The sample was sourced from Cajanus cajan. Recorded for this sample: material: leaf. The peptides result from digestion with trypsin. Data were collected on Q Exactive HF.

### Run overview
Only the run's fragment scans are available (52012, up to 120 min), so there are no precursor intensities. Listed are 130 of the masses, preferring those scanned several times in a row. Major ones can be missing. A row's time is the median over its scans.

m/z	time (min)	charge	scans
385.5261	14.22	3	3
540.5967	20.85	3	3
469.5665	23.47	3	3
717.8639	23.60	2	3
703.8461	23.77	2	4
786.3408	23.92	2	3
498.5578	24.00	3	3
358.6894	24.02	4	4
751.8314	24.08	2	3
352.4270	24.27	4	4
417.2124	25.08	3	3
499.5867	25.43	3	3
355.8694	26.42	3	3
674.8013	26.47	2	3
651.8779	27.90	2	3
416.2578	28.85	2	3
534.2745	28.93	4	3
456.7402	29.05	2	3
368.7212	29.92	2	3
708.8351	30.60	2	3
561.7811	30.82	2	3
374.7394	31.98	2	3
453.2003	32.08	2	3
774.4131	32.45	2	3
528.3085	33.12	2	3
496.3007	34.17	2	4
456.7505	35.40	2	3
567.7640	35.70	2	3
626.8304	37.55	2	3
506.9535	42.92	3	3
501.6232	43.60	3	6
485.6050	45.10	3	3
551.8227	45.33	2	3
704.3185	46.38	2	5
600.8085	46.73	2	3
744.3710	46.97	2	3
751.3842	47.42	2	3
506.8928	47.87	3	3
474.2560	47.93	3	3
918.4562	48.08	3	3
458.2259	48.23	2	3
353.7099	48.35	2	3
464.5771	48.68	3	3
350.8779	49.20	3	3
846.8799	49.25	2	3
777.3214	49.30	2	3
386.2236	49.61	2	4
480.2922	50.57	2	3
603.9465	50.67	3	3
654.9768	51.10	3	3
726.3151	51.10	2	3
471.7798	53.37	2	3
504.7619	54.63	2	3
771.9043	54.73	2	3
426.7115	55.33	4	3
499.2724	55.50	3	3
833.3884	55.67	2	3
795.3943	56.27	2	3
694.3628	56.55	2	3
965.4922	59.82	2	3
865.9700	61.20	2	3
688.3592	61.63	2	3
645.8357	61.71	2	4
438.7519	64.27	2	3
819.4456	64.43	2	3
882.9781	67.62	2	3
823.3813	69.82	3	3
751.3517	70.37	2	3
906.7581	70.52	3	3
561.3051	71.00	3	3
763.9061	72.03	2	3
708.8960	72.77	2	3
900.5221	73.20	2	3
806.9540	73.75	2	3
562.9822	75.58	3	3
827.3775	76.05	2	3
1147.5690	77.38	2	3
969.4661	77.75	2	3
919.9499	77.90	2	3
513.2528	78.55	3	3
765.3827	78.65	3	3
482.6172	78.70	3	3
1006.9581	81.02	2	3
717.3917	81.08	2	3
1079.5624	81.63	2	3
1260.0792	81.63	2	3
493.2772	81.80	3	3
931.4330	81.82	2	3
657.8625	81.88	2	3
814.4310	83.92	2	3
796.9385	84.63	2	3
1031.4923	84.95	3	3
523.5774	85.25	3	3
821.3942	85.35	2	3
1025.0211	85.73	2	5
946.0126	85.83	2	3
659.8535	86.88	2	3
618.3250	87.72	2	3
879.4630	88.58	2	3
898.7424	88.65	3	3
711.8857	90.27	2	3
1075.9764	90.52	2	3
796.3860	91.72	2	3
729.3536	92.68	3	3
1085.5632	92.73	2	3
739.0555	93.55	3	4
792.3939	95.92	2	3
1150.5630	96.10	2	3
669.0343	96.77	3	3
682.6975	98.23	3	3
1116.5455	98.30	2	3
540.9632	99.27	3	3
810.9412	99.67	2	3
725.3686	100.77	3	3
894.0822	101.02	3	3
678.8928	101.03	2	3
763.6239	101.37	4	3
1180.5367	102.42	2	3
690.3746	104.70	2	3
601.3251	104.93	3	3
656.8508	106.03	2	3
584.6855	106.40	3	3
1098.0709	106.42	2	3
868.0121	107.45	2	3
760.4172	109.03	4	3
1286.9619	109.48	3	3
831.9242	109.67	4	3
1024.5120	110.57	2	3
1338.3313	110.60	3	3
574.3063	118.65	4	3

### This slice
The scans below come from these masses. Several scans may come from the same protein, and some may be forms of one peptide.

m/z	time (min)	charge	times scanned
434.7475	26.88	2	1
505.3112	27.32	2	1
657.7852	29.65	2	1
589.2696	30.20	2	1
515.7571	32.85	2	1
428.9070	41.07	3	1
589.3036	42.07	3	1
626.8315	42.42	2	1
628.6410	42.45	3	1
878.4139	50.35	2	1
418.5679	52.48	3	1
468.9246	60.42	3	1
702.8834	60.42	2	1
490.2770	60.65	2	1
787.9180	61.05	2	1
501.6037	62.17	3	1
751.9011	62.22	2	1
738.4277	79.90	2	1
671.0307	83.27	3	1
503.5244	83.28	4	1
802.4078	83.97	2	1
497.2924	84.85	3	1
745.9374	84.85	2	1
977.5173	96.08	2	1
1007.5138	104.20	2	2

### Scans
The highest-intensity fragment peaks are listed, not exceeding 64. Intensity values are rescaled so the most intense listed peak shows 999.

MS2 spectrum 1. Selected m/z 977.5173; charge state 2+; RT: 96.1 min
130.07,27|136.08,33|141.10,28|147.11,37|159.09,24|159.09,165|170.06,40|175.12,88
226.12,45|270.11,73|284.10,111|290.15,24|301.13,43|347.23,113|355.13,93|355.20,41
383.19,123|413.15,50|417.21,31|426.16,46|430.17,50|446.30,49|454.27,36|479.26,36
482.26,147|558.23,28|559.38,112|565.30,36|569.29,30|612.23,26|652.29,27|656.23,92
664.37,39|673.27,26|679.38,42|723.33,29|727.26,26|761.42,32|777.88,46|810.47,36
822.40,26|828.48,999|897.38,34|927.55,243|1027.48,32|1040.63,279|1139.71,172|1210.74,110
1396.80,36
Peptide candidates:
1. WNEQDAAVLVPGDIVSIK	very strong, 99%
Source protein: Plasma membrane ATPase (KK1_027519, A0A151S7C9)
Assignments:
130.07,27 ?|136.08,33 ?|141.10,28 ?|147.11,37 y1|159.09,24 ?|159.09,165 imm(W)|170.06,40 ?|175.12,88 ?
226.12,45 ?|270.11,73 int(PGD)|284.10,111 b2-NH3|290.15,24 ?|301.13,43 b2|347.23,113 y3|355.13,93 ?|355.20,41 ?
383.19,123 int(PGDI)|413.15,50 b3-NH3|417.21,31 ?|426.16,46 ?|430.17,50 b3|446.30,49 y4|454.27,36 ?|479.26,36 ?
482.26,147 int(PGDIV)|558.23,28 b4|559.38,112 y5|565.30,36 ?|569.29,30 int(PGDIVS)|612.23,26 ?|652.29,27 ?|656.23,92 b5-NH3
664.37,39 ?|673.27,26 ?|679.38,42 ?|723.33,29 ?|727.26,26 b6-NH3|761.42,32 ?|777.88,46 ?|810.47,36 y8-H2O
822.40,26 ?|828.48,999 y8|897.38,34 ?|927.55,243 y9|1027.48,32 b9|1040.63,279 y10|1139.71,172 y11|1210.74,110 y12
1396.80,36 y14

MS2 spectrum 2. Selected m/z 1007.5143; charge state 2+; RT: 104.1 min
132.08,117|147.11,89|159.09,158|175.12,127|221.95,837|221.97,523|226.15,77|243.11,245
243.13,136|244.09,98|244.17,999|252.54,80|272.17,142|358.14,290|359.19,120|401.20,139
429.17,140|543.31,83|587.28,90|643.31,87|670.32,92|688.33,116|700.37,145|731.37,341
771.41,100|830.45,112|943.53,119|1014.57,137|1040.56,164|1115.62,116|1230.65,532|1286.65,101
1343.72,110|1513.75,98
Peptide candidates:
1. LENQDAIDTAIVGMLADPK	very strong, 99%
Source protein: Plasma membrane ATPase (KK1_027519, A0A151S7C9)
Assignments:
132.08,117 ?|147.11,89 y1|159.09,158 ?|175.12,127 ?|221.95,837 ?|221.97,523 ?|226.15,77 y2-H2O|243.11,245 int(NQ)
243.13,136 b2|244.09,98 int(EN)|244.17,999 y2|252.54,80 ?|272.17,142 ?|358.14,290 int(NQD)|359.19,120 y3|401.20,139 int(AIDT)
429.17,140 int(NQDA)|543.31,83 y5|587.28,90 ?|643.31,87 ?|670.32,92 ?|688.33,116 ?|700.37,145 ?|731.37,341 y7
771.41,100 ?|830.45,112 y8|943.53,119 y9|1014.57,137 y10|1040.56,164 ?|1115.62,116 y11|1230.65,532 y12|1286.65,101 ?
1343.72,110 y13|1513.75,98 ?

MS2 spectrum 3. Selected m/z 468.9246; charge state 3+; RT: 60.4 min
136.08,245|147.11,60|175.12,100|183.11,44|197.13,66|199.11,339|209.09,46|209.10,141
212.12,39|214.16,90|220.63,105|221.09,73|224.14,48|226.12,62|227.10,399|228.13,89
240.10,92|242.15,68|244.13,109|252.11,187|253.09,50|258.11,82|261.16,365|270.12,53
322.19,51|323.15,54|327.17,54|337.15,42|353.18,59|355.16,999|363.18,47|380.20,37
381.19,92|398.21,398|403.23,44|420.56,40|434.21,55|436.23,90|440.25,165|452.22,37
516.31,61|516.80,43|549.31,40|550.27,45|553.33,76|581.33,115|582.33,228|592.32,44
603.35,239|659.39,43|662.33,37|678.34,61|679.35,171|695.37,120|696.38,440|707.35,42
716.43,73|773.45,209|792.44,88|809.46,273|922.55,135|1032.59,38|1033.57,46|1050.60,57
Peptide candidates:
1. GAPEQILNLAHNK	very strong, 99%
Source protein: Plasma membrane ATPase (KK1_027519, A0A151S7C9)
Assignments:
136.08,245 ?|147.11,60 y1|175.12,100 ?|183.11,44 ?|197.13,66 ?|199.11,339 int(PE-CO)|209.09,46 int(PE-H2O)|209.10,141 int(AH)
212.12,39 ?|214.16,90 int(QI-CO)|220.63,105 ?|221.09,73 ?|224.14,48 ?|226.12,62 b3|227.10,399 int(PE)|228.13,89 int(LN)
240.10,92 int(EQ-H2O)|242.15,68 int(QI)|244.13,109 y2-NH3|252.11,187 int(HN)|253.09,50 ?|258.11,82 int(EQ)|261.16,365 y2|270.12,53 ?
322.19,51 int(LAH)|323.15,54 int(AHN)|327.17,54 a4|337.15,42 b4-H2O|353.18,59 ?|355.16,999 b4|363.18,47 ?|380.20,37 y3-H2O
381.19,92 y3-NH3|398.21,398 y3|403.23,44 ?|420.56,40 ?|434.21,55 ?|436.23,90 int(NLAH)|440.25,165 ?|452.22,37 y4-NH3
516.31,61 ?|516.80,43 ?|549.31,40 ?|550.27,45 ?|553.33,76 ?|581.33,115 int(PEQIL)|582.33,228 y5|592.32,44 ?
603.35,239 ?|659.39,43 ?|662.33,37 ?|678.34,61 ?|679.35,171 y6-NH3|695.37,120 int(PEQILN)|696.38,440 y6|707.35,42 ?
716.43,73 ?|773.45,209 ?|792.44,88 y7-NH3|809.46,273 y7|922.55,135 y8|1032.59,38 ?|1033.57,46 y9-NH3|1050.60,57 y9
Probable second peptide in the scan: YGLSIVER, 2+, precursor 468.76. Ions: y1 = 175.12, b2 = 221.09, y3 = 403.23, y4 = 516.31, y5 = 603.35, y6 = 716.43, y7 = 773.45

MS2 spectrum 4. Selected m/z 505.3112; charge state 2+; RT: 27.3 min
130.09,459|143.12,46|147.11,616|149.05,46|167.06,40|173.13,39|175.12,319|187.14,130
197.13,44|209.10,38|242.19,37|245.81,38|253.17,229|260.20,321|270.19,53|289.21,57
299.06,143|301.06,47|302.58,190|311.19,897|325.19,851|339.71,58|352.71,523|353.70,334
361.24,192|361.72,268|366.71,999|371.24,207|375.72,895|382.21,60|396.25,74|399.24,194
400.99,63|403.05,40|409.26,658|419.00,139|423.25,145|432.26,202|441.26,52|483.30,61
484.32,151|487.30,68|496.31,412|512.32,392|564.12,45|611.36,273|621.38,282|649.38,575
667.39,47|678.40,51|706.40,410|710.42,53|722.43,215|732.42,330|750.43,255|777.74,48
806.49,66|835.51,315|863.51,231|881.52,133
Peptide candidates:
1. LRELHTLK	very strong, 99%
Source protein: Plasma membrane ATPase (KK1_027519, A0A151S7C9)
Assignments:
130.09,459 y1-NH3|143.12,46 ?|147.11,616 y1|149.05,46 ?|167.06,40 ?|173.13,39 ?|175.12,319 ?|187.14,130 ?
197.13,44 ?|209.10,38 ?|242.19,37 y2-H2O|245.81,38 ?|253.17,229 b2-NH3|260.20,321 y2|270.19,53 b2|289.21,57 ?
299.06,143 ?|301.06,47 ?|302.58,190 ?|311.19,897 ?|325.19,851 b5++|339.71,58 ?|352.71,523 ?|353.70,334 ?
361.24,192 y3|361.72,268 ?|366.71,999 b6-H2O++|371.24,207 a3|375.72,895 b6++|382.21,60 b3-NH3|396.25,74 ?|399.24,194 b3
400.99,63 ?|403.05,40 ?|409.26,658 ?|419.00,139 ?|423.25,145 b7-H2O++|432.26,202 b7++|441.26,52 ?|483.30,61 ?
484.32,151 a4|487.30,68 ?|496.31,412 parent-H2O++|512.32,392 b4|564.12,45 ?|611.36,273 ?|621.38,282 a5|649.38,575 b5
667.39,47 ?|678.40,51 ?|706.40,410 ?|710.42,53 ?|722.43,215 a6|732.42,330 b6-H2O|750.43,255 b6|777.74,48 ?
806.49,66 ?|835.51,315 a7|863.51,231 b7|881.52,133 ?

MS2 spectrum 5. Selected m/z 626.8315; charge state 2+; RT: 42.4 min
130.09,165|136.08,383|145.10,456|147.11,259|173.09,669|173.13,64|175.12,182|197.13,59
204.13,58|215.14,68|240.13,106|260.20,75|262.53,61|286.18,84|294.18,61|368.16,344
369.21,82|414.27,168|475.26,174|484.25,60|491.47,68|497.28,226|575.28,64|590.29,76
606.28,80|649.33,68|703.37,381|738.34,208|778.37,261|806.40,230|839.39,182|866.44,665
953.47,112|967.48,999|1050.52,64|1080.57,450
Peptide candidates:
1. TALTYIDRDGK	very strong, 99%
Source protein: Plasma membrane ATPase (KK1_027519, A0A151S7C9)
Assignments:
130.09,165 y1-NH3|136.08,383 imm(Y)|145.10,456 a2|147.11,259 y1|173.09,669 b2|173.13,64 ?|175.12,182 ?|197.13,59 int(LT-H2O)
204.13,58 y2|215.14,68 int(LT)|240.13,106 ?|260.20,75 ?|262.53,61 ?|286.18,84 b3|294.18,61 ?|368.16,344 ?
369.21,82 b4-H2O|414.27,168 ?|475.26,174 y4|484.25,60 y8++|491.47,68 ?|497.28,226 ?|575.28,64 ?|590.29,76 y5
606.28,80 ?|649.33,68 ?|703.37,381 y6|738.34,208 ?|778.37,261 ?|806.40,230 ?|839.39,182 ?|866.44,665 y7
953.47,112 ?|967.48,999 y8|1050.52,64 ?|1080.57,450 y9
Probable second peptide in the scan: NSPFTVQSSER, 2+, precursor 626.30. Ions: y1 = 175.12, y5 = 606.28, y7 = 806.40, y8 = 953.47, y9 = 1050.52

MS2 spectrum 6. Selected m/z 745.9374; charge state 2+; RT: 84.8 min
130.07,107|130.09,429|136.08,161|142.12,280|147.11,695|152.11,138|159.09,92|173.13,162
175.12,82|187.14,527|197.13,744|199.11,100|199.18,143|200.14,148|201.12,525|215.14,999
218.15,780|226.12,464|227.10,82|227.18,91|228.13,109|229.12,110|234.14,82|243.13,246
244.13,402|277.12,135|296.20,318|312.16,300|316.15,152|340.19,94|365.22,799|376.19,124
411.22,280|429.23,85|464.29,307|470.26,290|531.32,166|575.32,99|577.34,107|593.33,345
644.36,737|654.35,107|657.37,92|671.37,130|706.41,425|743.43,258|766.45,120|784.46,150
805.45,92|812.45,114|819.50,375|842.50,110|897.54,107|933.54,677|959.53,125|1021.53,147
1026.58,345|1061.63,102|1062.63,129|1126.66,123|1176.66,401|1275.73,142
Peptide candidates:
1. LTVDKNLIEVFAK picked at isotope +1	very strong, 99%
Source protein: Plasma membrane ATPase (KK1_027519, A0A151S7C9)
Assignments:
130.07,107 ?|130.09,429 y1-NH3|136.08,161 ?|142.12,280 ?|147.11,695 y1|152.11,138 ?|159.09,92 ?|173.13,162 ?
175.12,82 ?|187.14,527 a2|197.13,744 b2-H2O|199.11,100 ?|199.18,143 int(LI-CO)|200.14,148 y2-H2O|201.12,525 y2-NH3|215.14,999 b2
218.15,780 y2|226.12,464 ?|227.10,82 ?|227.18,91 int(LI)|228.13,109 int(NL)|229.12,110 int(EV)|234.14,82 ?|243.13,246 int(IE)
244.13,402 int(DK)|277.12,135 ?|296.20,318 b3-H2O|312.16,300 ?|316.15,152 int(TVD)|340.19,94 ?|365.22,799 y3|376.19,124 int(EVF)
411.22,280 b4-H2O|429.23,85 b4|464.29,307 y4|470.26,290 int(NLIE)|531.32,166 y9++|575.32,99 y5-H2O|577.34,107 ?|593.33,345 y5
644.36,737 ?|654.35,107 b6-NH3|657.37,92 ?|671.37,130 b6|706.41,425 y6|743.43,258 ?|766.45,120 b7-H2O|784.46,150 b7
805.45,92 ?|812.45,114 ?|819.50,375 y7|842.50,110 ?|897.54,107 b8|933.54,677 y8|959.53,125 ?|1021.53,147 ?
1026.58,345 b9|1061.63,102 y9|1062.63,129 y9 isotope|1126.66,123 ?|1176.66,401 y10|1275.73,142 y11

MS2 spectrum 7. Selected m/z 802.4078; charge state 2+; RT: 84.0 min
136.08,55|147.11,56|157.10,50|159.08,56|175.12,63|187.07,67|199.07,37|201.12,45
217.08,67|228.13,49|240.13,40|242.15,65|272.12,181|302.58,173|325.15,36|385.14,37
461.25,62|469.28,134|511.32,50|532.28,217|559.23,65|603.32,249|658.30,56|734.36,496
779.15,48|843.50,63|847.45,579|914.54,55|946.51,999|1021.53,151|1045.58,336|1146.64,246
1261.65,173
Peptide candidates:
1. GVDADTVVLMAAQASR	very strong, 99%
Source protein: Plasma membrane ATPase (KK1_027519, A0A151S7C9)
Assignments:
136.08,55 ?|147.11,56 ?|157.10,50 b2|159.08,56 int(AS)|175.12,63 y1|187.07,67 int(DA)|199.07,37 int(DT-H2O)|201.12,45 int(TV)
217.08,67 int(DT)|228.13,49 ?|240.13,40 ?|242.15,65 ?|272.12,181 b3|302.58,173 ?|325.15,36 b4-H2O|385.14,37 ?
461.25,62 y4|469.28,134 ?|511.32,50 ?|532.28,217 y5|559.23,65 b6|603.32,249 y6|658.30,56 b7|734.36,496 y7
779.15,48 ?|843.50,63 ?|847.45,579 y8|914.54,55 ?|946.51,999 y9|1021.53,151 ?|1045.58,336 y10|1146.64,246 y11
1261.65,173 y12

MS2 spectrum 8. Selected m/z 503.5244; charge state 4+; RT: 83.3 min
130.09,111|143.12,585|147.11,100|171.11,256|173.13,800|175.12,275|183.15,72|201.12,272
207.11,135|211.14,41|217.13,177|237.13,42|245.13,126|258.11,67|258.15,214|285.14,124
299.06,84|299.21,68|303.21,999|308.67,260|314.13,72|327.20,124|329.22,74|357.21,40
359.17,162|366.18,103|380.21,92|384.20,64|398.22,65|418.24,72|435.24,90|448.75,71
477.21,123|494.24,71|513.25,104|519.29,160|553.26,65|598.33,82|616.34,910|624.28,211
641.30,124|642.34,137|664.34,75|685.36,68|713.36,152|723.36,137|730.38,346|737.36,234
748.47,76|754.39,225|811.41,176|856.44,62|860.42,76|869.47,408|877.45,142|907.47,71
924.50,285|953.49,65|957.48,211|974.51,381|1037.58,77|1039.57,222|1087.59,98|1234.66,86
Peptide candidates:
1. LGIQEVHFLPFNPTDKR	very strong, 99%
Source protein: Plasma membrane ATPase (KK1_027519, A0A151S7C9)
Assignments:
130.09,111 ?|143.12,585 a2|147.11,100 ?|171.11,256 b2|173.13,800 ?|175.12,275 y1|183.15,72 int(LP-CO)|201.12,272 ?
207.11,135 ?|211.14,41 int(LP)|217.13,177 int(PF-CO)|237.13,42 int(VH)|245.13,126 int(PF)|258.11,67 int(QE)|258.15,214 ?|285.14,124 int(HF)
299.06,84 ?|299.21,68 ?|303.21,999 y2|308.67,260 y5++|314.13,72 int(PTD)|327.20,124 ?|329.22,74 ?|357.21,40 ?
359.17,162 int(PFN)|366.18,103 int(EVH)|380.21,92 b7-H2O++|384.20,64 int(VHF)|398.22,65 int(HFL)|418.24,72 y3|435.24,90 ?|448.75,71 ?
477.21,123 ?|494.24,71 int(QEVH)|513.25,104 int(EVHF)|519.29,160 y4|553.26,65 ?|598.33,82 y5-H2O|616.34,910 y5|624.28,211 ?
641.30,124 ?|642.34,137 ?|664.34,75 ?|685.36,68 ?|713.36,152 y6-NH3|723.36,137 ?|730.38,346 y6|737.36,234 ?
748.47,76 ?|754.39,225 ?|811.41,176 ?|856.44,62 ?|860.42,76 y7-NH3|869.47,408 ?|877.45,142 y7|907.47,71 b8-NH3
924.50,285 b8|953.49,65 ?|957.48,211 y8-NH3|974.51,381 y8|1037.58,77 b9|1039.57,222 ?|1087.59,98 y9|1234.66,86 y10
Probable second peptide in the scan: SLGVIGLGGLGHMAVK, 3+, precursor 503.63. Ions: y1 = 147.11, b2 = 201.12, b3 = 258.15, b4 = 357.21, y9 = 869.47, y11 = 1039.57

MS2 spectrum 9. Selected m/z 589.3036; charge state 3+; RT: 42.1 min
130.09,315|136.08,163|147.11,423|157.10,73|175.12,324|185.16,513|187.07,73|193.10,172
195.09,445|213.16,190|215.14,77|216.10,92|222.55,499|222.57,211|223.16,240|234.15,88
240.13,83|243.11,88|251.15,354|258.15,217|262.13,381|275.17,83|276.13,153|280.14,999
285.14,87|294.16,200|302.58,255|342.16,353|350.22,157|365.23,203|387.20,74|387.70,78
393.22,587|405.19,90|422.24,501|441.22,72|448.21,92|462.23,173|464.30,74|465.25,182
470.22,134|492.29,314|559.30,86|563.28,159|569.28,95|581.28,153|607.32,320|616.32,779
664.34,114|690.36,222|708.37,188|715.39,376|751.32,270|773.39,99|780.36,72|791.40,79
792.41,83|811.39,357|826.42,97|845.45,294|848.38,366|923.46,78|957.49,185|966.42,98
Peptide candidates:
1. AAHLVDTTNQVGHFQK	very strong, 99%
Source protein: Plasma membrane ATPase (KK1_027519, A0A151S7C9)
Assignments:
130.09,315 y1-NH3|136.08,163 ?|147.11,423 y1|157.10,73 int(VG)|175.12,324 ?|185.16,513 int(LV-CO)|187.07,73 ?|193.10,172 ?
195.09,445 int(GH)|213.16,190 int(LV)|215.14,77 ?|216.10,92 int(TN)|222.55,499 ?|222.57,211 ?|223.16,240 int(HL-CO)|234.15,88 ?
240.13,83 ?|243.11,88 int(NQ)|251.15,354 int(HL)|258.15,217 y2-NH3|262.13,381 b3-H2O|275.17,83 y2|276.13,153 int(FQ)|280.14,999 b3
285.14,87 int(HF)|294.16,200 int(VGH)|302.58,255 ?|342.16,353 int(GHF)|350.22,157 int(HLV)|365.23,203 a4|387.20,74 ?|387.70,78 ?
393.22,587 b4|405.19,90 ?|422.24,501 y3|441.22,72 int(VGHF)|448.21,92 ?|462.23,173 b9++|464.30,74 a5|465.25,182 int(HLVD)
470.22,134 int(GHFQ)|492.29,314 b5|559.30,86 y4|563.28,159 ?|569.28,95 ?|581.28,153 ?|607.32,320 b6|616.32,779 y5
664.34,114 ?|690.36,222 b7-H2O|708.37,188 b7|715.39,376 y6|751.32,270 ?|773.39,99 ?|780.36,72 ?|791.40,79 b8-H2O
792.41,83 ?|811.39,357 ?|826.42,97 y7-NH3|845.45,294 ?|848.38,366 ?|923.46,78 b9|957.49,185 y8|966.42,98 ?

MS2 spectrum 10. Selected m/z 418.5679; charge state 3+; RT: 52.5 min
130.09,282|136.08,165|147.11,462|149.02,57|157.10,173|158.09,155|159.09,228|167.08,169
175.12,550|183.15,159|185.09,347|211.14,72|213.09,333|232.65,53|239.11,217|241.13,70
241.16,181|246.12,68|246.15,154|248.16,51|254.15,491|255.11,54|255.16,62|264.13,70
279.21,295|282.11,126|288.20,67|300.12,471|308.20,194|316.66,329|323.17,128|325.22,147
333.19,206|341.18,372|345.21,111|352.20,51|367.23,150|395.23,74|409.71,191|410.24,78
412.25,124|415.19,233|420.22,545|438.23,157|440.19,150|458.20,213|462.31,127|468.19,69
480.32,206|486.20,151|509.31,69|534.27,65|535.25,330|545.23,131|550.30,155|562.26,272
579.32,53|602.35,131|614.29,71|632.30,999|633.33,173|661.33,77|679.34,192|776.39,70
Peptide candidates:
1. VKPSPLPDSWK	very strong, 99%
Source protein: Plasma membrane ATPase (KK1_027519, A0A151S7C9)
Assignments:
130.09,282 y1-NH3|136.08,165 ?|147.11,462 y1|149.02,57 ?|157.10,173 ?|158.09,155 ?|159.09,228 imm(W)|167.08,169 ?
175.12,550 ?|183.15,159 ?|185.09,347 ?|211.14,72 b2-NH3|213.09,333 ?|232.65,53 ?|239.11,217 ?|241.13,70 ?
241.16,181 ?|246.12,68 ?|246.15,154 b5-H2O++|248.16,51 ?|254.15,491 ?|255.11,54 ?|255.16,62 b5++|264.13,70 ?
279.21,295 ?|282.11,126 int(PDS-H2O)|288.20,67 ?|300.12,471 int(PDS)|308.20,194 b3-NH3|316.66,329 y5++|323.17,128 ?|325.22,147 b3
333.19,206 y2|341.18,372 ?|345.21,111 ?|352.20,51 ?|367.23,150 ?|395.23,74 b4-NH3|409.71,191 ?|410.24,78 int(KPSP)
412.25,124 b4|415.19,233 ?|420.22,545 y3|438.23,157 ?|440.19,150 ?|458.20,213 ?|462.31,127 ?|468.19,69 ?
480.32,206 ?|486.20,151 int(PDSW)|509.31,69 b5|534.27,65 ?|535.25,330 y4|545.23,131 ?|550.30,155 ?|562.26,272 ?
579.32,53 ?|602.35,131 ?|614.29,71 y5-H2O|632.30,999 y5|633.33,173 ?|661.33,77 ?|679.34,192 ?|776.39,70 ?

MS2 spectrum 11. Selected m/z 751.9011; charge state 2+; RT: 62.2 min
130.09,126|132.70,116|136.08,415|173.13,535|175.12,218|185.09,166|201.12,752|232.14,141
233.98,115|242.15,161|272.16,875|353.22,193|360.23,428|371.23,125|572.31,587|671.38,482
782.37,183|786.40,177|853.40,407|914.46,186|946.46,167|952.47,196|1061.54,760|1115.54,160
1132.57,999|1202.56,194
Peptide candidates:
1. SLAVAFQDVPDGRK	very strong, 99%
Source protein: Plasma membrane ATPase (KK1_027519, A0A151S7C9)
Assignments:
130.09,126 y1-NH3|132.70,116 ?|136.08,415 ?|173.13,535 a2|175.12,218 ?|185.09,166 ?|201.12,752 b2|232.14,141 ?
233.98,115 ?|242.15,161 int(AVA)|272.16,875 b3|353.22,193 b4-H2O|360.23,428 y3|371.23,125 b4|572.31,587 y5|671.38,482 y6
782.37,183 ?|786.40,177 y7|853.40,407 ?|914.46,186 y8|946.46,167 ?|952.47,196 ?|1061.54,760 y9|1115.54,160 y10-NH3
1132.57,999 y10|1202.56,194 ?

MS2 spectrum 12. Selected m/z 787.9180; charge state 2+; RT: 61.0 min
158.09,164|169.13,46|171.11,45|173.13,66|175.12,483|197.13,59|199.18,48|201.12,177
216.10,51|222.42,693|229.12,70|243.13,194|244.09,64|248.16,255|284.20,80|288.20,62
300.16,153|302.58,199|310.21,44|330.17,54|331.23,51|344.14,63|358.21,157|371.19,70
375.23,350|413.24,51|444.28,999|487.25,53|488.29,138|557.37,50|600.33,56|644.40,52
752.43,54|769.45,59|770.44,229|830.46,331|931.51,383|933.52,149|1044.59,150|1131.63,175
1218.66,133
Peptide candidates:
1. IDQSSLTGESLPVTK	very strong, 99%
Source protein: Plasma membrane ATPase (KK1_027519, A0A151S7C9)
Assignments:
158.09,164 ?|169.13,46 int(PV-CO)|171.11,45 ?|173.13,66 ?|175.12,483 ?|197.13,59 int(PV)|199.18,48 ?|201.12,177 a2
216.10,51 int(QS)|222.42,693 ?|229.12,70 b2|243.13,194 ?|244.09,64 int(DQ)|248.16,255 y2|284.20,80 ?|288.20,62 ?
300.16,153 ?|302.58,199 ?|310.21,44 int(LPV)|330.17,54 int(ESL)|331.23,51 ?|344.14,63 ?|358.21,157 ?|371.19,70 ?
375.23,350 ?|413.24,51 ?|444.28,999 y4|487.25,53 ?|488.29,138 ?|557.37,50 y5|600.33,56 ?|644.40,52 y6
752.43,54 ?|769.45,59 ?|770.44,229 ?|830.46,331 y8|931.51,383 y9|933.52,149 ?|1044.59,150 y10|1131.63,175 y11
1218.66,133 y12

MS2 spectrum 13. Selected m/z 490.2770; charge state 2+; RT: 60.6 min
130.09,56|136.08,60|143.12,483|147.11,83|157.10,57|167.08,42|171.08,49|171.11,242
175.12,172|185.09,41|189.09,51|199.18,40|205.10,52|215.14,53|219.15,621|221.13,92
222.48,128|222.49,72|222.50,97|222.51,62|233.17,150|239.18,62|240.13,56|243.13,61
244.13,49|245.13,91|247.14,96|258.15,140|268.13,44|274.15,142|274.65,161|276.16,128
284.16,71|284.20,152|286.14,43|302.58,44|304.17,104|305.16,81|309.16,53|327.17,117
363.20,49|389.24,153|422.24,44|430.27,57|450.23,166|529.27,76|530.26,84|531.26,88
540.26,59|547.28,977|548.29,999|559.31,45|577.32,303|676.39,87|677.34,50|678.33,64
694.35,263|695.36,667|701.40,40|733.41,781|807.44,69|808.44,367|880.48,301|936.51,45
Peptide candidates:
1. VFGVSTLEK	very strong, 99%
Source protein: Plasma membrane ATPase (KK1_027519, A0A151S7C9)
Assignments:
130.09,56 y1-NH3|136.08,60 ?|143.12,483 ?|147.11,83 y1|157.10,57 ?|167.08,42 ?|171.08,49 ?|171.11,242 ?
175.12,172 ?|185.09,41 ?|189.09,51 ?|199.18,40 ?|205.10,52 ?|215.14,53 ?|219.15,621 a2|221.13,92 ?
222.48,128 ?|222.49,72 ?|222.50,97 ?|222.51,62 ?|233.17,150 ?|239.18,62 ?|240.13,56 ?|243.13,61 ?
244.13,49 int(GVS)|245.13,91 ?|247.14,96 b2|258.15,140 y2-H2O|268.13,44 ?|274.15,142 ?|274.65,161 ?|276.16,128 y2
284.16,71 ?|284.20,152 ?|286.14,43 ?|302.58,44 ?|304.17,104 b3|305.16,81 ?|309.16,53 ?|327.17,117 ?
363.20,49 ?|389.24,153 y3|422.24,44 ?|430.27,57 ?|450.23,166 ?|529.27,76 ?|530.26,84 ?|531.26,88 ?
540.26,59 ?|547.28,977 ?|548.29,999 ?|559.31,45 y5-H2O|577.32,303 y5|676.39,87 y6|677.34,50 ?|678.33,64 ?
694.35,263 ?|695.36,667 ?|701.40,40 ?|733.41,781 y7|807.44,69 ?|808.44,367 ?|880.48,301 y8|936.51,45 ?

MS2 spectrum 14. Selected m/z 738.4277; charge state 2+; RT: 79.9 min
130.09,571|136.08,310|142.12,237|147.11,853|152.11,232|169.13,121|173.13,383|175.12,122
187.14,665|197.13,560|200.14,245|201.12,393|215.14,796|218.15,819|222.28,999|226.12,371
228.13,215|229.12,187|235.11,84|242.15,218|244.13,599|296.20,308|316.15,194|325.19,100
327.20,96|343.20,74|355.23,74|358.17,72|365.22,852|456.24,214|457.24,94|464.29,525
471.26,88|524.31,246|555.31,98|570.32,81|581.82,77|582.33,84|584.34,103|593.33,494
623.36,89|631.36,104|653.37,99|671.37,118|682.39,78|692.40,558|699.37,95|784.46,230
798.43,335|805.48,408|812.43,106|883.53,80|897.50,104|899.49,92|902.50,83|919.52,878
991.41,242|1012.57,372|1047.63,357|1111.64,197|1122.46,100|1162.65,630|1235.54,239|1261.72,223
Peptide candidates:
1. LTVDKNLVEVFAK	very strong, 99%
Source protein: a variant or close relative of Plasma membrane ATPase (KK1_027519, A0A151S7C9)
Assignments:
130.09,571 y1-NH3|136.08,310 ?|142.12,237 ?|147.11,853 y1|152.11,232 ?|169.13,121 ?|173.13,383 ?|175.12,122 ?
187.14,665 a2|197.13,560 b2-H2O|200.14,245 y2-H2O|201.12,393 y2-NH3|215.14,796 b2|218.15,819 y2|222.28,999 ?|226.12,371 ?
228.13,215 int(NL)|229.12,187 int(VE)|235.11,84 ?|242.15,218 ?|244.13,599 int(DK)|296.20,308 b3-H2O|316.15,194 int(TVD)|325.19,100 ?
327.20,96 int(NLV)|343.20,74 int(VDK)|355.23,74 ?|358.17,72 int(DKN)|365.22,852 y3|456.24,214 int(NLVE)|457.24,94 int(VDKN)|464.29,525 y4
471.26,88 int(DKNL)|524.31,246 y9++|555.31,98 ?|570.32,81 ?|581.82,77 y10++|582.33,84 y10++ isotope|584.34,103 ?|593.33,494 y5
623.36,89 ?|631.36,104 y11++|653.37,99 b6-H2O|671.37,118 b6|682.39,78 ?|692.40,558 y6|699.37,95 ?|784.46,230 b7
798.43,335 ?|805.48,408 y7|812.43,106 ?|883.53,80 ?|897.50,104 ?|899.49,92 ?|902.50,83 y8-NH3|919.52,878 y8
991.41,242 ?|1012.57,372 b9|1047.63,357 y9|1111.64,197 b10|1122.46,100 ?|1162.65,630 y10|1235.54,239 ?|1261.72,223 y11

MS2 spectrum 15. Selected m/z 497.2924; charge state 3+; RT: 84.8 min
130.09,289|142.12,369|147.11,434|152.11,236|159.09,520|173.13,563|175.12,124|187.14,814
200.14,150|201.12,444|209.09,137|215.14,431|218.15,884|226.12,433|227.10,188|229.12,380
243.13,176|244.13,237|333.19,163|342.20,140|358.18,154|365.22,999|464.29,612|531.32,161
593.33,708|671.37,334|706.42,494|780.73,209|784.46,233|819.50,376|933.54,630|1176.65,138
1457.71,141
Peptide candidates:
1. LTVDKNLIEVFAK	very strong, 99%
Source protein: Plasma membrane ATPase (KK1_027519, A0A151S7C9)
Assignments:
130.09,289 y1-NH3|142.12,369 ?|147.11,434 y1|152.11,236 ?|159.09,520 ?|173.13,563 ?|175.12,124 ?|187.14,814 a2
200.14,150 y2-H2O|201.12,444 y2-NH3|209.09,137 ?|215.14,431 b2|218.15,884 y2|226.12,433 ?|227.10,188 ?|229.12,380 int(EV)
243.13,176 int(IE)|244.13,237 int(DK)|333.19,163 ?|342.20,140 int(IEV)|358.18,154 ?|365.22,999 y3|464.29,612 y4|531.32,161 y9++
593.33,708 y5|671.37,334 b6|706.42,494 y6|780.73,209 ?|784.46,233 b7|819.50,376 y7|933.54,630 y8|1176.65,138 y10
1457.71,141 ?

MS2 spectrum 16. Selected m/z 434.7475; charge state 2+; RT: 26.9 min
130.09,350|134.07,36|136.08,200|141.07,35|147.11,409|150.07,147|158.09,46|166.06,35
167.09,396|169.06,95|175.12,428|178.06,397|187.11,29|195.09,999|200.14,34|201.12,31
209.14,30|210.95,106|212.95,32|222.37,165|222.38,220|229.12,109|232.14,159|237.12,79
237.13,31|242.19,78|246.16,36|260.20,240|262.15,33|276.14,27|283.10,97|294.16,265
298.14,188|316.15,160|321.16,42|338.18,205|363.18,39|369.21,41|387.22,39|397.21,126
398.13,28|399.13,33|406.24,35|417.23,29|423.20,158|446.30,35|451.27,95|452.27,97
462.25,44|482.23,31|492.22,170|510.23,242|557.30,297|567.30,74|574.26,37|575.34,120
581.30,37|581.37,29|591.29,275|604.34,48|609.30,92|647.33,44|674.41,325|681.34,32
Peptide candidates:
1. GHVESVLK	very strong, 98%
Source protein: Plasma membrane ATPase (KK1_027519, A0A151S7C9)
Assignments:
130.09,350 y1-NH3|134.07,36 ?|136.08,200 ?|141.07,35 ?|147.11,409 y1|150.07,147 ?|158.09,46 ?|166.06,35 ?
167.09,396 a2|169.06,95 ?|175.12,428 ?|178.06,397 ?|187.11,29 int(SV)|195.09,999 b2|200.14,34 ?|201.12,31 int(VE-CO)
209.14,30 int(HV-CO)|210.95,106 ?|212.95,32 ?|222.37,165 ?|222.38,220 ?|229.12,109 int(VE)|232.14,159 ?|237.12,79 ?
237.13,31 int(HV)|242.19,78 y2-H2O|246.16,36 ?|260.20,240 y2|262.15,33 ?|276.14,27 b3-H2O|283.10,97 ?|294.16,265 b3
298.14,188 int(VES-H2O)|316.15,160 int(VES)|321.16,42 ?|338.18,205 ?|363.18,39 ?|369.21,41 ?|387.22,39 ?|397.21,126 ?
398.13,28 ?|399.13,33 ?|406.24,35 y7++|417.23,29 ?|423.20,158 b4|446.30,35 y4|451.27,95 ?|452.27,97 ?
462.25,44 ?|482.23,31 a5|492.22,170 b5-H2O|510.23,242 b5|557.30,297 ?|567.30,74 ?|574.26,37 ?|575.34,120 y5
581.30,37 a6|581.37,29 ?|591.29,275 b6-H2O|604.34,48 ?|609.30,92 b6|647.33,44 ?|674.41,325 y6|681.34,32 ?

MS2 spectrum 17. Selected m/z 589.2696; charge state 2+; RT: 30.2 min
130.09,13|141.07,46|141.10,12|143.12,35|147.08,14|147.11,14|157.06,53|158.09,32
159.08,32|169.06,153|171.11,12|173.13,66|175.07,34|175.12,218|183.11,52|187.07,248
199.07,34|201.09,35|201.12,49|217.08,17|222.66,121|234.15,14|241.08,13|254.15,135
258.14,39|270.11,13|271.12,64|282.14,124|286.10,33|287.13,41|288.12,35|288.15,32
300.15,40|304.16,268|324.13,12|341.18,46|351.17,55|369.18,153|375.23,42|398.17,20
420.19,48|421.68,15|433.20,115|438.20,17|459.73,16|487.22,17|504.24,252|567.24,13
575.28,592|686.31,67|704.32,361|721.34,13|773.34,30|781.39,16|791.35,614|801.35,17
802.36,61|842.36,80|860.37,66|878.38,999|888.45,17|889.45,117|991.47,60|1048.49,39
Peptide candidates:
1. EGLSSEAAEER	very strong, 99%
Source protein: Plasma membrane ATPase (KK1_027519, A0A151S7C9)
Assignments:
130.09,13 ?|141.07,46 ?|141.10,12 ?|143.12,35 int(GL-CO)|147.08,14 int(SS-CO)|147.11,14 ?|157.06,53 int(SS-H2O)|158.09,32 y1-NH3
159.08,32 a2|169.06,153 b2-H2O|171.11,12 int(GL)|173.13,66 int(LS-CO)|175.07,34 int(SS)|175.12,218 y1|183.11,52 int(LS-H2O)|187.07,248 b2
199.07,34 int(SE-H2O)|201.09,35 int(EA)|201.12,49 int(LS)|217.08,17 int(SE)|222.66,121 ?|234.15,14 ?|241.08,13 ?|254.15,135 ?
258.14,39 int(GLS)|270.11,13 int(SEA-H2O)|271.12,64 ?|282.14,124 b3-H2O|286.10,33 ?|287.13,41 y2-NH3|288.12,35 int(SEA)|288.15,32 ?
300.15,40 b3|304.16,268 y2|324.13,12 ?|341.18,46 ?|351.17,55 ?|369.18,153 b4-H2O|375.23,42 ?|398.17,20 ?
420.19,48 ?|421.68,15 ?|433.20,115 y3|438.20,17 ?|459.73,16 ?|487.22,17 y4-NH3|504.24,252 y4|567.24,13 ?
575.28,592 y5|686.31,67 y6-H2O|704.32,361 y6|721.34,13 ?|773.34,30 y7-H2O|781.39,16 ?|791.35,614 y7|801.35,17 ?
802.36,61 ?|842.36,80 ?|860.37,66 y8-H2O|878.38,999 y8|888.45,17 ?|889.45,117 ?|991.47,60 y9|1048.49,39 y10

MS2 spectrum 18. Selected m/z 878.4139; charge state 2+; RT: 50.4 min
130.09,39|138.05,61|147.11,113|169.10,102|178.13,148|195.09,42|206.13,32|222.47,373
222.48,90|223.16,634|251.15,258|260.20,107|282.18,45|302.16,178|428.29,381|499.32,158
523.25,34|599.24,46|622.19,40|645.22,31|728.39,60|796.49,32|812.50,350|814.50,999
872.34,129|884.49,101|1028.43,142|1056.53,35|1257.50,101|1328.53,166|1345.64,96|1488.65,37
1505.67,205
Peptide candidates:
1. HIC[+57.0215]GMTGDGVNDAPALK	very strong, 99%
Source protein: Plasma membrane ATPase (KK1_027519, A0A151S7C9)
Assignments:
130.09,39 y1-NH3|138.05,61 ?|147.11,113 y1|169.10,102 int(AP)|178.13,148 ?|195.09,42 ?|206.13,32 ?|222.47,373 ?
222.48,90 ?|223.16,634 a2|251.15,258 b2|260.20,107 y2|282.18,45 int(PAL)|302.16,178 ?|428.29,381 y4|499.32,158 y5
523.25,34 ?|599.24,46 b5|622.19,40 ?|645.22,31 ?|728.39,60 y7|796.49,32 ?|812.50,350 ?|814.50,999 ?
872.34,129 b8|884.49,101 y9|1028.43,142 b10|1056.53,35 y11|1257.50,101 b12|1328.53,166 b13|1345.64,96 y14|1488.65,37 y15-NH3
1505.67,205 y15

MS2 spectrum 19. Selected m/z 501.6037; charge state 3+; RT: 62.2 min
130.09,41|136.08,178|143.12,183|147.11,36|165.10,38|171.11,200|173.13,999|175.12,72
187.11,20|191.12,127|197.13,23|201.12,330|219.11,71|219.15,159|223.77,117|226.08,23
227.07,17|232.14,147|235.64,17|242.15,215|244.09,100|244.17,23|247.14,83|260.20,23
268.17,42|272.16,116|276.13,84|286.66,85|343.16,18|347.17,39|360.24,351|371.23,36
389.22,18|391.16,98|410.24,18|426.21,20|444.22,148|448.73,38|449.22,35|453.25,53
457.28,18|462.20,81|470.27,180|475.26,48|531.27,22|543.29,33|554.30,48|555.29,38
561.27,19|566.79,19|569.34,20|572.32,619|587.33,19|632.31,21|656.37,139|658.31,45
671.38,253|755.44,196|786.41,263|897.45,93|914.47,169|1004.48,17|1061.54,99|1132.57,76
Same neutral mass as scan 11, in a different charge state and at about the same time. The peaks in common include scan 11's b4, y3, y5, y6, y7, y8, y9 and y10.
Peptide candidates:
1. SLAVAFQDVPDGRK	very strong, 99%
Source protein: Plasma membrane ATPase (KK1_027519, A0A151S7C9)
Assignments:
130.09,41 y1-NH3|136.08,178 ?|143.12,183 int(AV-CO)|147.11,36 y1|165.10,38 ?|171.11,200 int(AV)|173.13,999 a2|175.12,72 ?
187.11,20 ?|191.12,127 int(AF-CO)|197.13,23 int(VP)|201.12,330 b2|219.11,71 int(AF)|219.15,159 ?|223.77,117 ?|226.08,23 ?
227.07,17 ?|232.14,147 ?|235.64,17 ?|242.15,215 int(AVA)|244.09,100 int(QD)|244.17,23 a3|247.14,83 ?|260.20,23 ?
268.17,42 ?|272.16,116 b3|276.13,84 int(FQ)|286.66,85 y5++|343.16,18 int(QDV)|347.17,39 int(AFQ)|360.24,351 y3|371.23,36 b4
389.22,18 int(AVAF)|391.16,98 int(FQD)|410.24,18 ?|426.21,20 int(PDGR)|444.22,148 ?|448.73,38 y8-H2O++|449.22,35 y8-NH3++|453.25,53 ?
457.28,18 ?|462.20,81 int(AFQD)|470.27,180 ?|475.26,48 y4|531.27,22 y9++|543.29,33 ?|554.30,48 y5-H2O|555.29,38 y5-NH3
561.27,19 ?|566.79,19 y10++|569.34,20 ?|572.32,619 y5|587.33,19 ?|632.31,21 ?|656.37,139 ?|658.31,45 ?
671.38,253 y6|755.44,196 ?|786.41,263 y7|897.45,93 y8-NH3|914.47,169 y8|1004.48,17 ?|1061.54,99 y9|1132.57,76 y10

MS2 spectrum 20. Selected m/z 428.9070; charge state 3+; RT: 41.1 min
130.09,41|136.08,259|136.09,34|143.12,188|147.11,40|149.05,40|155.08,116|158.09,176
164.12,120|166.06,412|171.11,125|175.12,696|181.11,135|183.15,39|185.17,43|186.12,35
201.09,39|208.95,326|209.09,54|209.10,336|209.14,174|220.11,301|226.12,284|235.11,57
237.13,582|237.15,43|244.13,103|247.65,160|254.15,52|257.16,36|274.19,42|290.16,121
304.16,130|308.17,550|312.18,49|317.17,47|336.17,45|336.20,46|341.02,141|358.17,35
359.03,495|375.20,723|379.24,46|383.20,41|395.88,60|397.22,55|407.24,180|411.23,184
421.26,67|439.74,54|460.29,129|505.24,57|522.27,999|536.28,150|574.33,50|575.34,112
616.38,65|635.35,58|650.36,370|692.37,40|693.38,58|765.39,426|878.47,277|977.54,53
Peptide candidates:
1. VHAVIDKFAER	very strong, 99%
Source protein: Plasma membrane ATPase (KK1_027519, A0A151S7C9)
Assignments:
130.09,41 ?|136.08,259 ?|136.09,34 ?|143.12,188 int(AV-CO)|147.11,40 ?|149.05,40 ?|155.08,116 ?|158.09,176 y1-NH3
164.12,120 ?|166.06,412 ?|171.11,125 int(AV)|175.12,696 y1|181.11,135 int(HA-CO)|183.15,39 ?|185.17,43 ?|186.12,35 ?
201.09,39 int(AE)|208.95,326 ?|209.09,54 ?|209.10,336 int(HA)|209.14,174 a2|220.11,301 ?|226.12,284 ?|235.11,57 ?
237.13,582 b2|237.15,43 ?|244.13,103 int(DK)|247.65,160 ?|254.15,52 ?|257.16,36 ?|274.19,42 ?|290.16,121 b3-H2O
304.16,130 y2|308.17,550 b3|312.18,49 ?|317.17,47 y5-NH3++|336.17,45 ?|336.20,46 ?|341.02,141 ?|358.17,35 y3-NH3
359.03,495 ?|375.20,723 y3|379.24,46 a4|383.20,41 y6++|395.88,60 y10+++|397.22,55 ?|407.24,180 b4|411.23,184 ?
421.26,67 int(HAVI)|439.74,54 y7++|460.29,129 ?|505.24,57 y4-NH3|522.27,999 y4|536.28,150 ?|574.33,50 ?|575.34,112 ?
616.38,65 ?|635.35,58 b6|650.36,370 y5|692.37,40 ?|693.38,58 ?|765.39,426 y6|878.47,277 y7|977.54,53 y8

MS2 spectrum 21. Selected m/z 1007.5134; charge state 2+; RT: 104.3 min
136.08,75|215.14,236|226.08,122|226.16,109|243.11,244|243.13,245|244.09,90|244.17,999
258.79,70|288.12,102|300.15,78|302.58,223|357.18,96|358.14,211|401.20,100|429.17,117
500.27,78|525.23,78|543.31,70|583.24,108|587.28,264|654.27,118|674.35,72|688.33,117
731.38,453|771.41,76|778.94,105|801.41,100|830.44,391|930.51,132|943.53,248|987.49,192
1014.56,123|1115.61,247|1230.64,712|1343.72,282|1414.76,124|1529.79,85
Same precursor as scan 2 and at about the same time. Shared peaks include scan 2's y5, y7, y8, y9, y10, y11, y12 and y13.
Peptide candidates:
1. LENQDAIDTAIVGMLADPK	very strong, 99%
Source protein: Plasma membrane ATPase (KK1_027519, A0A151S7C9)
Assignments:
136.08,75 ?|215.14,236 a2|226.08,122 int(EN-H2O)|226.16,109 y2-H2O|243.11,244 int(NQ)|243.13,245 b2|244.09,90 int(EN)|244.17,999 y2
258.79,70 ?|288.12,102 int(DTA)|300.15,78 int(DAI)|302.58,223 ?|357.18,96 b3|358.14,211 int(NQD)|401.20,100 int(AIDT)|429.17,117 int(NQDA)
500.27,78 ?|525.23,78 ?|543.31,70 y5|583.24,108 b5-NH3|587.28,264 ?|654.27,118 b6-NH3|674.35,72 y6|688.33,117 ?
731.38,453 y7|771.41,76 ?|778.94,105 ?|801.41,100 ?|830.44,391 y8|930.51,132 ?|943.53,248 y9|987.49,192 ?
1014.56,123 y10|1115.61,247 y11|1230.64,712 y12|1343.72,282 y13|1414.76,124 y14|1529.79,85 y15

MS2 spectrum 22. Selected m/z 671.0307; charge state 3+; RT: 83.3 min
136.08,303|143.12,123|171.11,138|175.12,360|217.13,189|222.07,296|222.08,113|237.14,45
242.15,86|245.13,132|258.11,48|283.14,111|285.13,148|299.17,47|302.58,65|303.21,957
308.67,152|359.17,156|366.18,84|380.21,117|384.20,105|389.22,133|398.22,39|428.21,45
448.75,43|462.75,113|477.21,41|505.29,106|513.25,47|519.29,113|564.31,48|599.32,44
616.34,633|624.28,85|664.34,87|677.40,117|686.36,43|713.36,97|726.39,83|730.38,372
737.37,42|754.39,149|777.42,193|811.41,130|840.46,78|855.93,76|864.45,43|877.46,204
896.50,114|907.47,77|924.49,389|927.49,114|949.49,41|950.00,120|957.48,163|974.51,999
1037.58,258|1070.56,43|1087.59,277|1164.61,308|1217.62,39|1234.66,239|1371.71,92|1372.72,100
Same neutral mass as scan 8, at another charge and at about the same time. The peaks in common include that scan's y4, y5, y5++, y6, y7, y8, y9 and y10.
Peptide candidates:
1. LGIQEVHFLPFNPTDKR	very strong, 99%
Source protein: Plasma membrane ATPase (KK1_027519, A0A151S7C9)
Assignments:
136.08,303 ?|143.12,123 a2|171.11,138 b2|175.12,360 y1|217.13,189 int(PF-CO)|222.07,296 ?|222.08,113 ?|237.14,45 int(VH)
242.15,86 int(IQ)|245.13,132 int(PF)|258.11,48 int(QE)|283.14,111 ?|285.13,148 int(HF)|299.17,47 int(GIQ)|302.58,65 ?|303.21,957 y2
308.67,152 y5++|359.17,156 int(PFN)|366.18,84 int(EVH)|380.21,117 b7-H2O++|384.20,105 int(VHF)|389.22,133 b7++|398.22,39 int(HFL)|428.21,45 int(GIQE)
448.75,43 ?|462.75,113 b8++|477.21,41 ?|505.29,106 ?|513.25,47 int(EVHF)|519.29,113 y4|564.31,48 ?|599.32,44 y5-NH3
616.34,633 y5|624.28,85 ?|664.34,87 ?|677.40,117 ?|686.36,43 y11++|713.36,97 y6-NH3|726.39,83 ?|730.38,372 y6
737.37,42 ?|754.39,149 ?|777.42,193 b7|811.41,130 ?|840.46,78 ?|855.93,76 y14-NH3++|864.45,43 y14++|877.46,204 y7
896.50,114 a8|907.47,77 b8-NH3|924.49,389 b8|927.49,114 ?|949.49,41 y16++|950.00,120 ?|957.48,163 y8-NH3|974.51,999 y8
1037.58,258 b9|1070.56,43 y9-NH3|1087.59,277 y9|1164.61,308 ?|1217.62,39 y10-NH3|1234.66,239 y10|1371.71,92 y11|1372.72,100 y11 isotope

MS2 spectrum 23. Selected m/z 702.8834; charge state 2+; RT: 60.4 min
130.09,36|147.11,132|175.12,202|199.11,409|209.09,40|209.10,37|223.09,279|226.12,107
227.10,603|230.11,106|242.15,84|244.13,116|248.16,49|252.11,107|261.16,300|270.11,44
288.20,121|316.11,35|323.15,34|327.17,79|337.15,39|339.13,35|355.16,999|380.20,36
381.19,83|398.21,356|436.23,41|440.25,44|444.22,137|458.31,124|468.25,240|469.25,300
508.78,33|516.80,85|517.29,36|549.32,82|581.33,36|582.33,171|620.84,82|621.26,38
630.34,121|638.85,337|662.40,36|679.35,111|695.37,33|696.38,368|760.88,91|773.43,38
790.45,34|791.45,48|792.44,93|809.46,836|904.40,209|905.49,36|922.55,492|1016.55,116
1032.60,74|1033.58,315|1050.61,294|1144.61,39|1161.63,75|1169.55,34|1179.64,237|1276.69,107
The same neutral mass as scan 3, in a different charge state and at about the same time. The peaks in common include that scan's y1, y2, y3, y5, y6, y7, y8 and y9.
Peptide candidates:
1. GAPEQILNLAHNK	very strong, 99%
Source protein: Plasma membrane ATPase (KK1_027519, A0A151S7C9)
Assignments:
130.09,36 y1-NH3|147.11,132 y1|175.12,202 ?|199.11,409 int(PE-CO)|209.09,40 int(PE-H2O)|209.10,37 int(AH)|223.09,279 ?|226.12,107 b3
227.10,603 int(PE)|230.11,106 ?|242.15,84 int(QI)|244.13,116 y2-NH3|248.16,49 ?|252.11,107 int(HN)|261.16,300 y2|270.11,44 ?
288.20,121 ?|316.11,35 ?|323.15,34 int(AHN)|327.17,79 a4|337.15,39 b4-H2O|339.13,35 ?|355.16,999 b4|380.20,36 y3-H2O
381.19,83 y3-NH3|398.21,356 y3|436.23,41 int(NLAH)|440.25,44 ?|444.22,137 ?|458.31,124 ?|468.25,240 int(PEQI)|469.25,300 y4
508.78,33 ?|516.80,85 ?|517.29,36 y9-NH3++|549.32,82 ?|581.33,36 int(PEQIL)|582.33,171 y5|620.84,82 ?|621.26,38 ?
630.34,121 y11-NH3++|638.85,337 y11++|662.40,36 ?|679.35,111 y6-NH3|695.37,33 int(PEQILN)|696.38,368 y6|760.88,91 ?|773.43,38 ?
790.45,34 ?|791.45,48 ?|792.44,93 y7-NH3|809.46,836 y7|904.40,209 ?|905.49,36 ?|922.55,492 y8|1016.55,116 ?
1032.60,74 ?|1033.58,315 y9-NH3|1050.61,294 y9|1144.61,39 b11|1161.63,75 y10-H2O|1169.55,34 ?|1179.64,237 y10|1276.69,107 y11

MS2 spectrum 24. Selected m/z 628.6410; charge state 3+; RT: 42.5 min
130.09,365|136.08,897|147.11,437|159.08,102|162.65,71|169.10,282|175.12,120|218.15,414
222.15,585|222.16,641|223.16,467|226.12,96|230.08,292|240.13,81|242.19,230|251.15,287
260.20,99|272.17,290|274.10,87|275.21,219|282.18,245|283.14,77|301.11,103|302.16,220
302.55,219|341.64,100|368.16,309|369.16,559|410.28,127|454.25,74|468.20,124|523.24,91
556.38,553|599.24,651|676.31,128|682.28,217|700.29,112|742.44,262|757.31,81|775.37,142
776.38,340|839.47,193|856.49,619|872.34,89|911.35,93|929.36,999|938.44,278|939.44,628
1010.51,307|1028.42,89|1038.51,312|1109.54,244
Compared with scan 18, this peptide measures about 128.09 Da heavier. Shared peaks include that scan's b2, b5, b8, b10 and y1. Moved by the same mass: scan 18's y4 to 556.38 (y5 here), y7 to 856.49 (y8 here).
Peptide candidates:
1. HIC[+57.0215]GMTGDGVNDAPALKK	very strong, 99%
Source protein: Plasma membrane ATPase (KK1_027519, A0A151S7C9)
Assignments:
130.09,365 y1-NH3|136.08,897 ?|147.11,437 y1|159.08,102 int(TG)|162.65,71 ?|169.10,282 int(AP)|175.12,120 ?|218.15,414 ?
222.15,585 ?|222.16,641 ?|223.16,467 a2|226.12,96 ?|230.08,292 int(ND)|240.13,81 int(APA)|242.19,230 int(LK)|251.15,287 b2
260.20,99 ?|272.17,290 ?|274.10,87 int(TGD)|275.21,219 y2|282.18,245 int(PAL)|283.14,77 ?|301.11,103 int(NDA)|302.16,220 ?
302.55,219 ?|341.64,100 b6-H2O++|368.16,309 ?|369.16,559 ?|410.28,127 int(PALK)|454.25,74 ?|468.20,124 b4|523.24,91 ?
556.38,553 y5|599.24,651 b5|676.31,128 ?|682.28,217 b6-H2O|700.29,112 b6|742.44,262 y7|757.31,81 b7|775.37,142 ?
776.38,340 ?|839.47,193 y8-NH3|856.49,619 y8|872.34,89 b8|911.35,93 b9-H2O|929.36,999 b9|938.44,278 ?|939.44,628 ?
1010.51,307 ?|1028.42,89 b10|1038.51,312 ?|1109.54,244 ?

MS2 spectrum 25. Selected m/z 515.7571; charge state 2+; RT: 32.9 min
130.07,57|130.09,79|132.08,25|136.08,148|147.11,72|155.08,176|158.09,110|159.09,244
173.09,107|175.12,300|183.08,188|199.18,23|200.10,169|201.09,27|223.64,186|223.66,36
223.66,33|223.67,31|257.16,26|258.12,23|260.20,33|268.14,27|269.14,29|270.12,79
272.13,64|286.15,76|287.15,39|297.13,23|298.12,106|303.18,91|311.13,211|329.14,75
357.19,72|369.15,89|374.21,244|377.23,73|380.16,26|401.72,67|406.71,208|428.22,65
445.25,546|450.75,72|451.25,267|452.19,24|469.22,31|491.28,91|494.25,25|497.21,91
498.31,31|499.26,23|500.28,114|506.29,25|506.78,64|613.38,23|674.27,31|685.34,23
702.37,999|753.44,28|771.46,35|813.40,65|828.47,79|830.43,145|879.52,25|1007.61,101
Peptide candidates:
1. EAQWAAAQR	very strong, 99%
Source protein: a variant or close relative of Plasma membrane ATPase (KK1_027519, A0A151S7C9)
Assignments:
130.07,57 ?|130.09,79 ?|132.08,25 ?|136.08,148 ?|147.11,72 ?|155.08,176 ?|158.09,110 y1-NH3|159.09,244 imm(W)
173.09,107 a2|175.12,300 y1|183.08,188 b2-H2O|199.18,23 ?|200.10,169 int(AQ)|201.09,27 b2|223.64,186 ?|223.66,36 ?
223.66,33 ?|223.67,31 ?|257.16,26 ?|258.12,23 int(WA)|260.20,33 ?|268.14,27 ?|269.14,29 ?|270.12,79 ?
272.13,64 ?|286.15,76 y2-NH3|287.15,39 ?|297.13,23 ?|298.12,106 ?|303.18,91 y2|311.13,211 b3-H2O|329.14,75 b3
357.19,72 y3-NH3|369.15,89 ?|374.21,244 y3|377.23,73 ?|380.16,26 ?|401.72,67 ?|406.71,208 ?|428.22,65 y4-NH3
445.25,546 y4|450.75,72 ?|451.25,267 ?|452.19,24 ?|469.22,31 ?|491.28,91 ?|494.25,25 ?|497.21,91 b4-H2O
498.31,31 ?|499.26,23 y5-NH3|500.28,114 ?|506.29,25 ?|506.78,64 ?|613.38,23 ?|674.27,31 ?|685.34,23 y6-NH3
702.37,999 y6|753.44,28 ?|771.46,35 ?|813.40,65 y7-NH3|828.47,79 ?|830.43,145 y7|879.52,25 ?|1007.61,101 ?

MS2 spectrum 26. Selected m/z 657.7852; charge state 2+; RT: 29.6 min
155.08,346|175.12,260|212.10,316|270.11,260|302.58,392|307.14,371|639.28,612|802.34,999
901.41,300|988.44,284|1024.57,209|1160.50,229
Peptide candidates:
1. GPGDSVYSGSTC[+57.0215]K	very strong, 99%
Source protein: a variant or close relative of Plasma membrane ATPase (KK1_027519, A0A151S7C9)
Assignments:
155.08,346 b2|175.12,260 ?|212.10,316 b3|270.11,260 int(PGD)|302.58,392 ?|307.14,371 y2|639.28,612 y6|802.34,999 y7
901.41,300 y8|988.44,284 y9|1024.57,209 ?|1160.50,229 y11

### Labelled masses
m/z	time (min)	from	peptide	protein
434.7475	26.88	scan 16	GHVESVLK	Plasma membrane ATPase (A0A151S7C9)
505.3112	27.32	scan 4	LRELHTLK	Plasma membrane ATPase (A0A151S7C9)
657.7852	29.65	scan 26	GPGDSVYSGSTC[+57.0215]K	a variant or close relative of Plasma membrane ATPase (A0A151S7C9)
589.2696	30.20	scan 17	EGLSSEAAEER	Plasma membrane ATPase (A0A151S7C9)
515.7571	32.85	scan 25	EAQWAAAQR	a variant or close relative of Plasma membrane ATPase (A0A151S7C9)
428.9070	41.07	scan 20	VHAVIDKFAER	Plasma membrane ATPase (A0A151S7C9)
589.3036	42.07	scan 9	AAHLVDTTNQVGHFQK	Plasma membrane ATPase (A0A151S7C9)
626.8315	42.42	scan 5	TALTYIDRDGK	Plasma membrane ATPase (A0A151S7C9)
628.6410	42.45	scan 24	HIC[+57.0215]GMTGDGVNDAPALKK	Plasma membrane ATPase (A0A151S7C9)
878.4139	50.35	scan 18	HIC[+57.0215]GMTGDGVNDAPALK	Plasma membrane ATPase (A0A151S7C9)
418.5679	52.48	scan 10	VKPSPLPDSWK	Plasma membrane ATPase (A0A151S7C9)
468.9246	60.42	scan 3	GAPEQILNLAHNK	Plasma membrane ATPase (A0A151S7C9)
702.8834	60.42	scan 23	GAPEQILNLAHNK	Plasma membrane ATPase (A0A151S7C9)
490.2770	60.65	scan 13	VFGVSTLEK	Plasma membrane ATPase (A0A151S7C9)
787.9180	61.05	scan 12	IDQSSLTGESLPVTK	Plasma membrane ATPase (A0A151S7C9)
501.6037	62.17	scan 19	SLAVAFQDVPDGRK	Plasma membrane ATPase (A0A151S7C9)
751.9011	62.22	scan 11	SLAVAFQDVPDGRK	Plasma membrane ATPase (A0A151S7C9)
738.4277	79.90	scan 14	LTVDKNLVEVFAK	a variant or close relative of Plasma membrane ATPase (A0A151S7C9)
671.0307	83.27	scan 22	LGIQEVHFLPFNPTDKR	Plasma membrane ATPase (A0A151S7C9)
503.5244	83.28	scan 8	LGIQEVHFLPFNPTDKR	Plasma membrane ATPase (A0A151S7C9)
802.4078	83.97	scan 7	GVDADTVVLMAAQASR	Plasma membrane ATPase (A0A151S7C9)
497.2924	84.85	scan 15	LTVDKNLIEVFAK	Plasma membrane ATPase (A0A151S7C9)
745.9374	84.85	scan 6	LTVDKNLIEVFAK picked at isotope +1	Plasma membrane ATPase (A0A151S7C9)
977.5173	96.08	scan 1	WNEQDAAVLVPGDIVSIK	Plasma membrane ATPase (A0A151S7C9)
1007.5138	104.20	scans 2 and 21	LENQDAIDTAIVGMLADPK	Plasma membrane ATPase (A0A151S7C9)

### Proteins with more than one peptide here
- Scans 1, 2, 3, 4, 5, 6, 7, 8, 9, 10, 11, 12, 13, 14, 15, 16, 17, 18, 19, 20, 21, 22, 23, 24, 25 and 26: 21 peptides of Plasma membrane ATPase (KK1_027519, A0A151S7C9) or of its close relatives.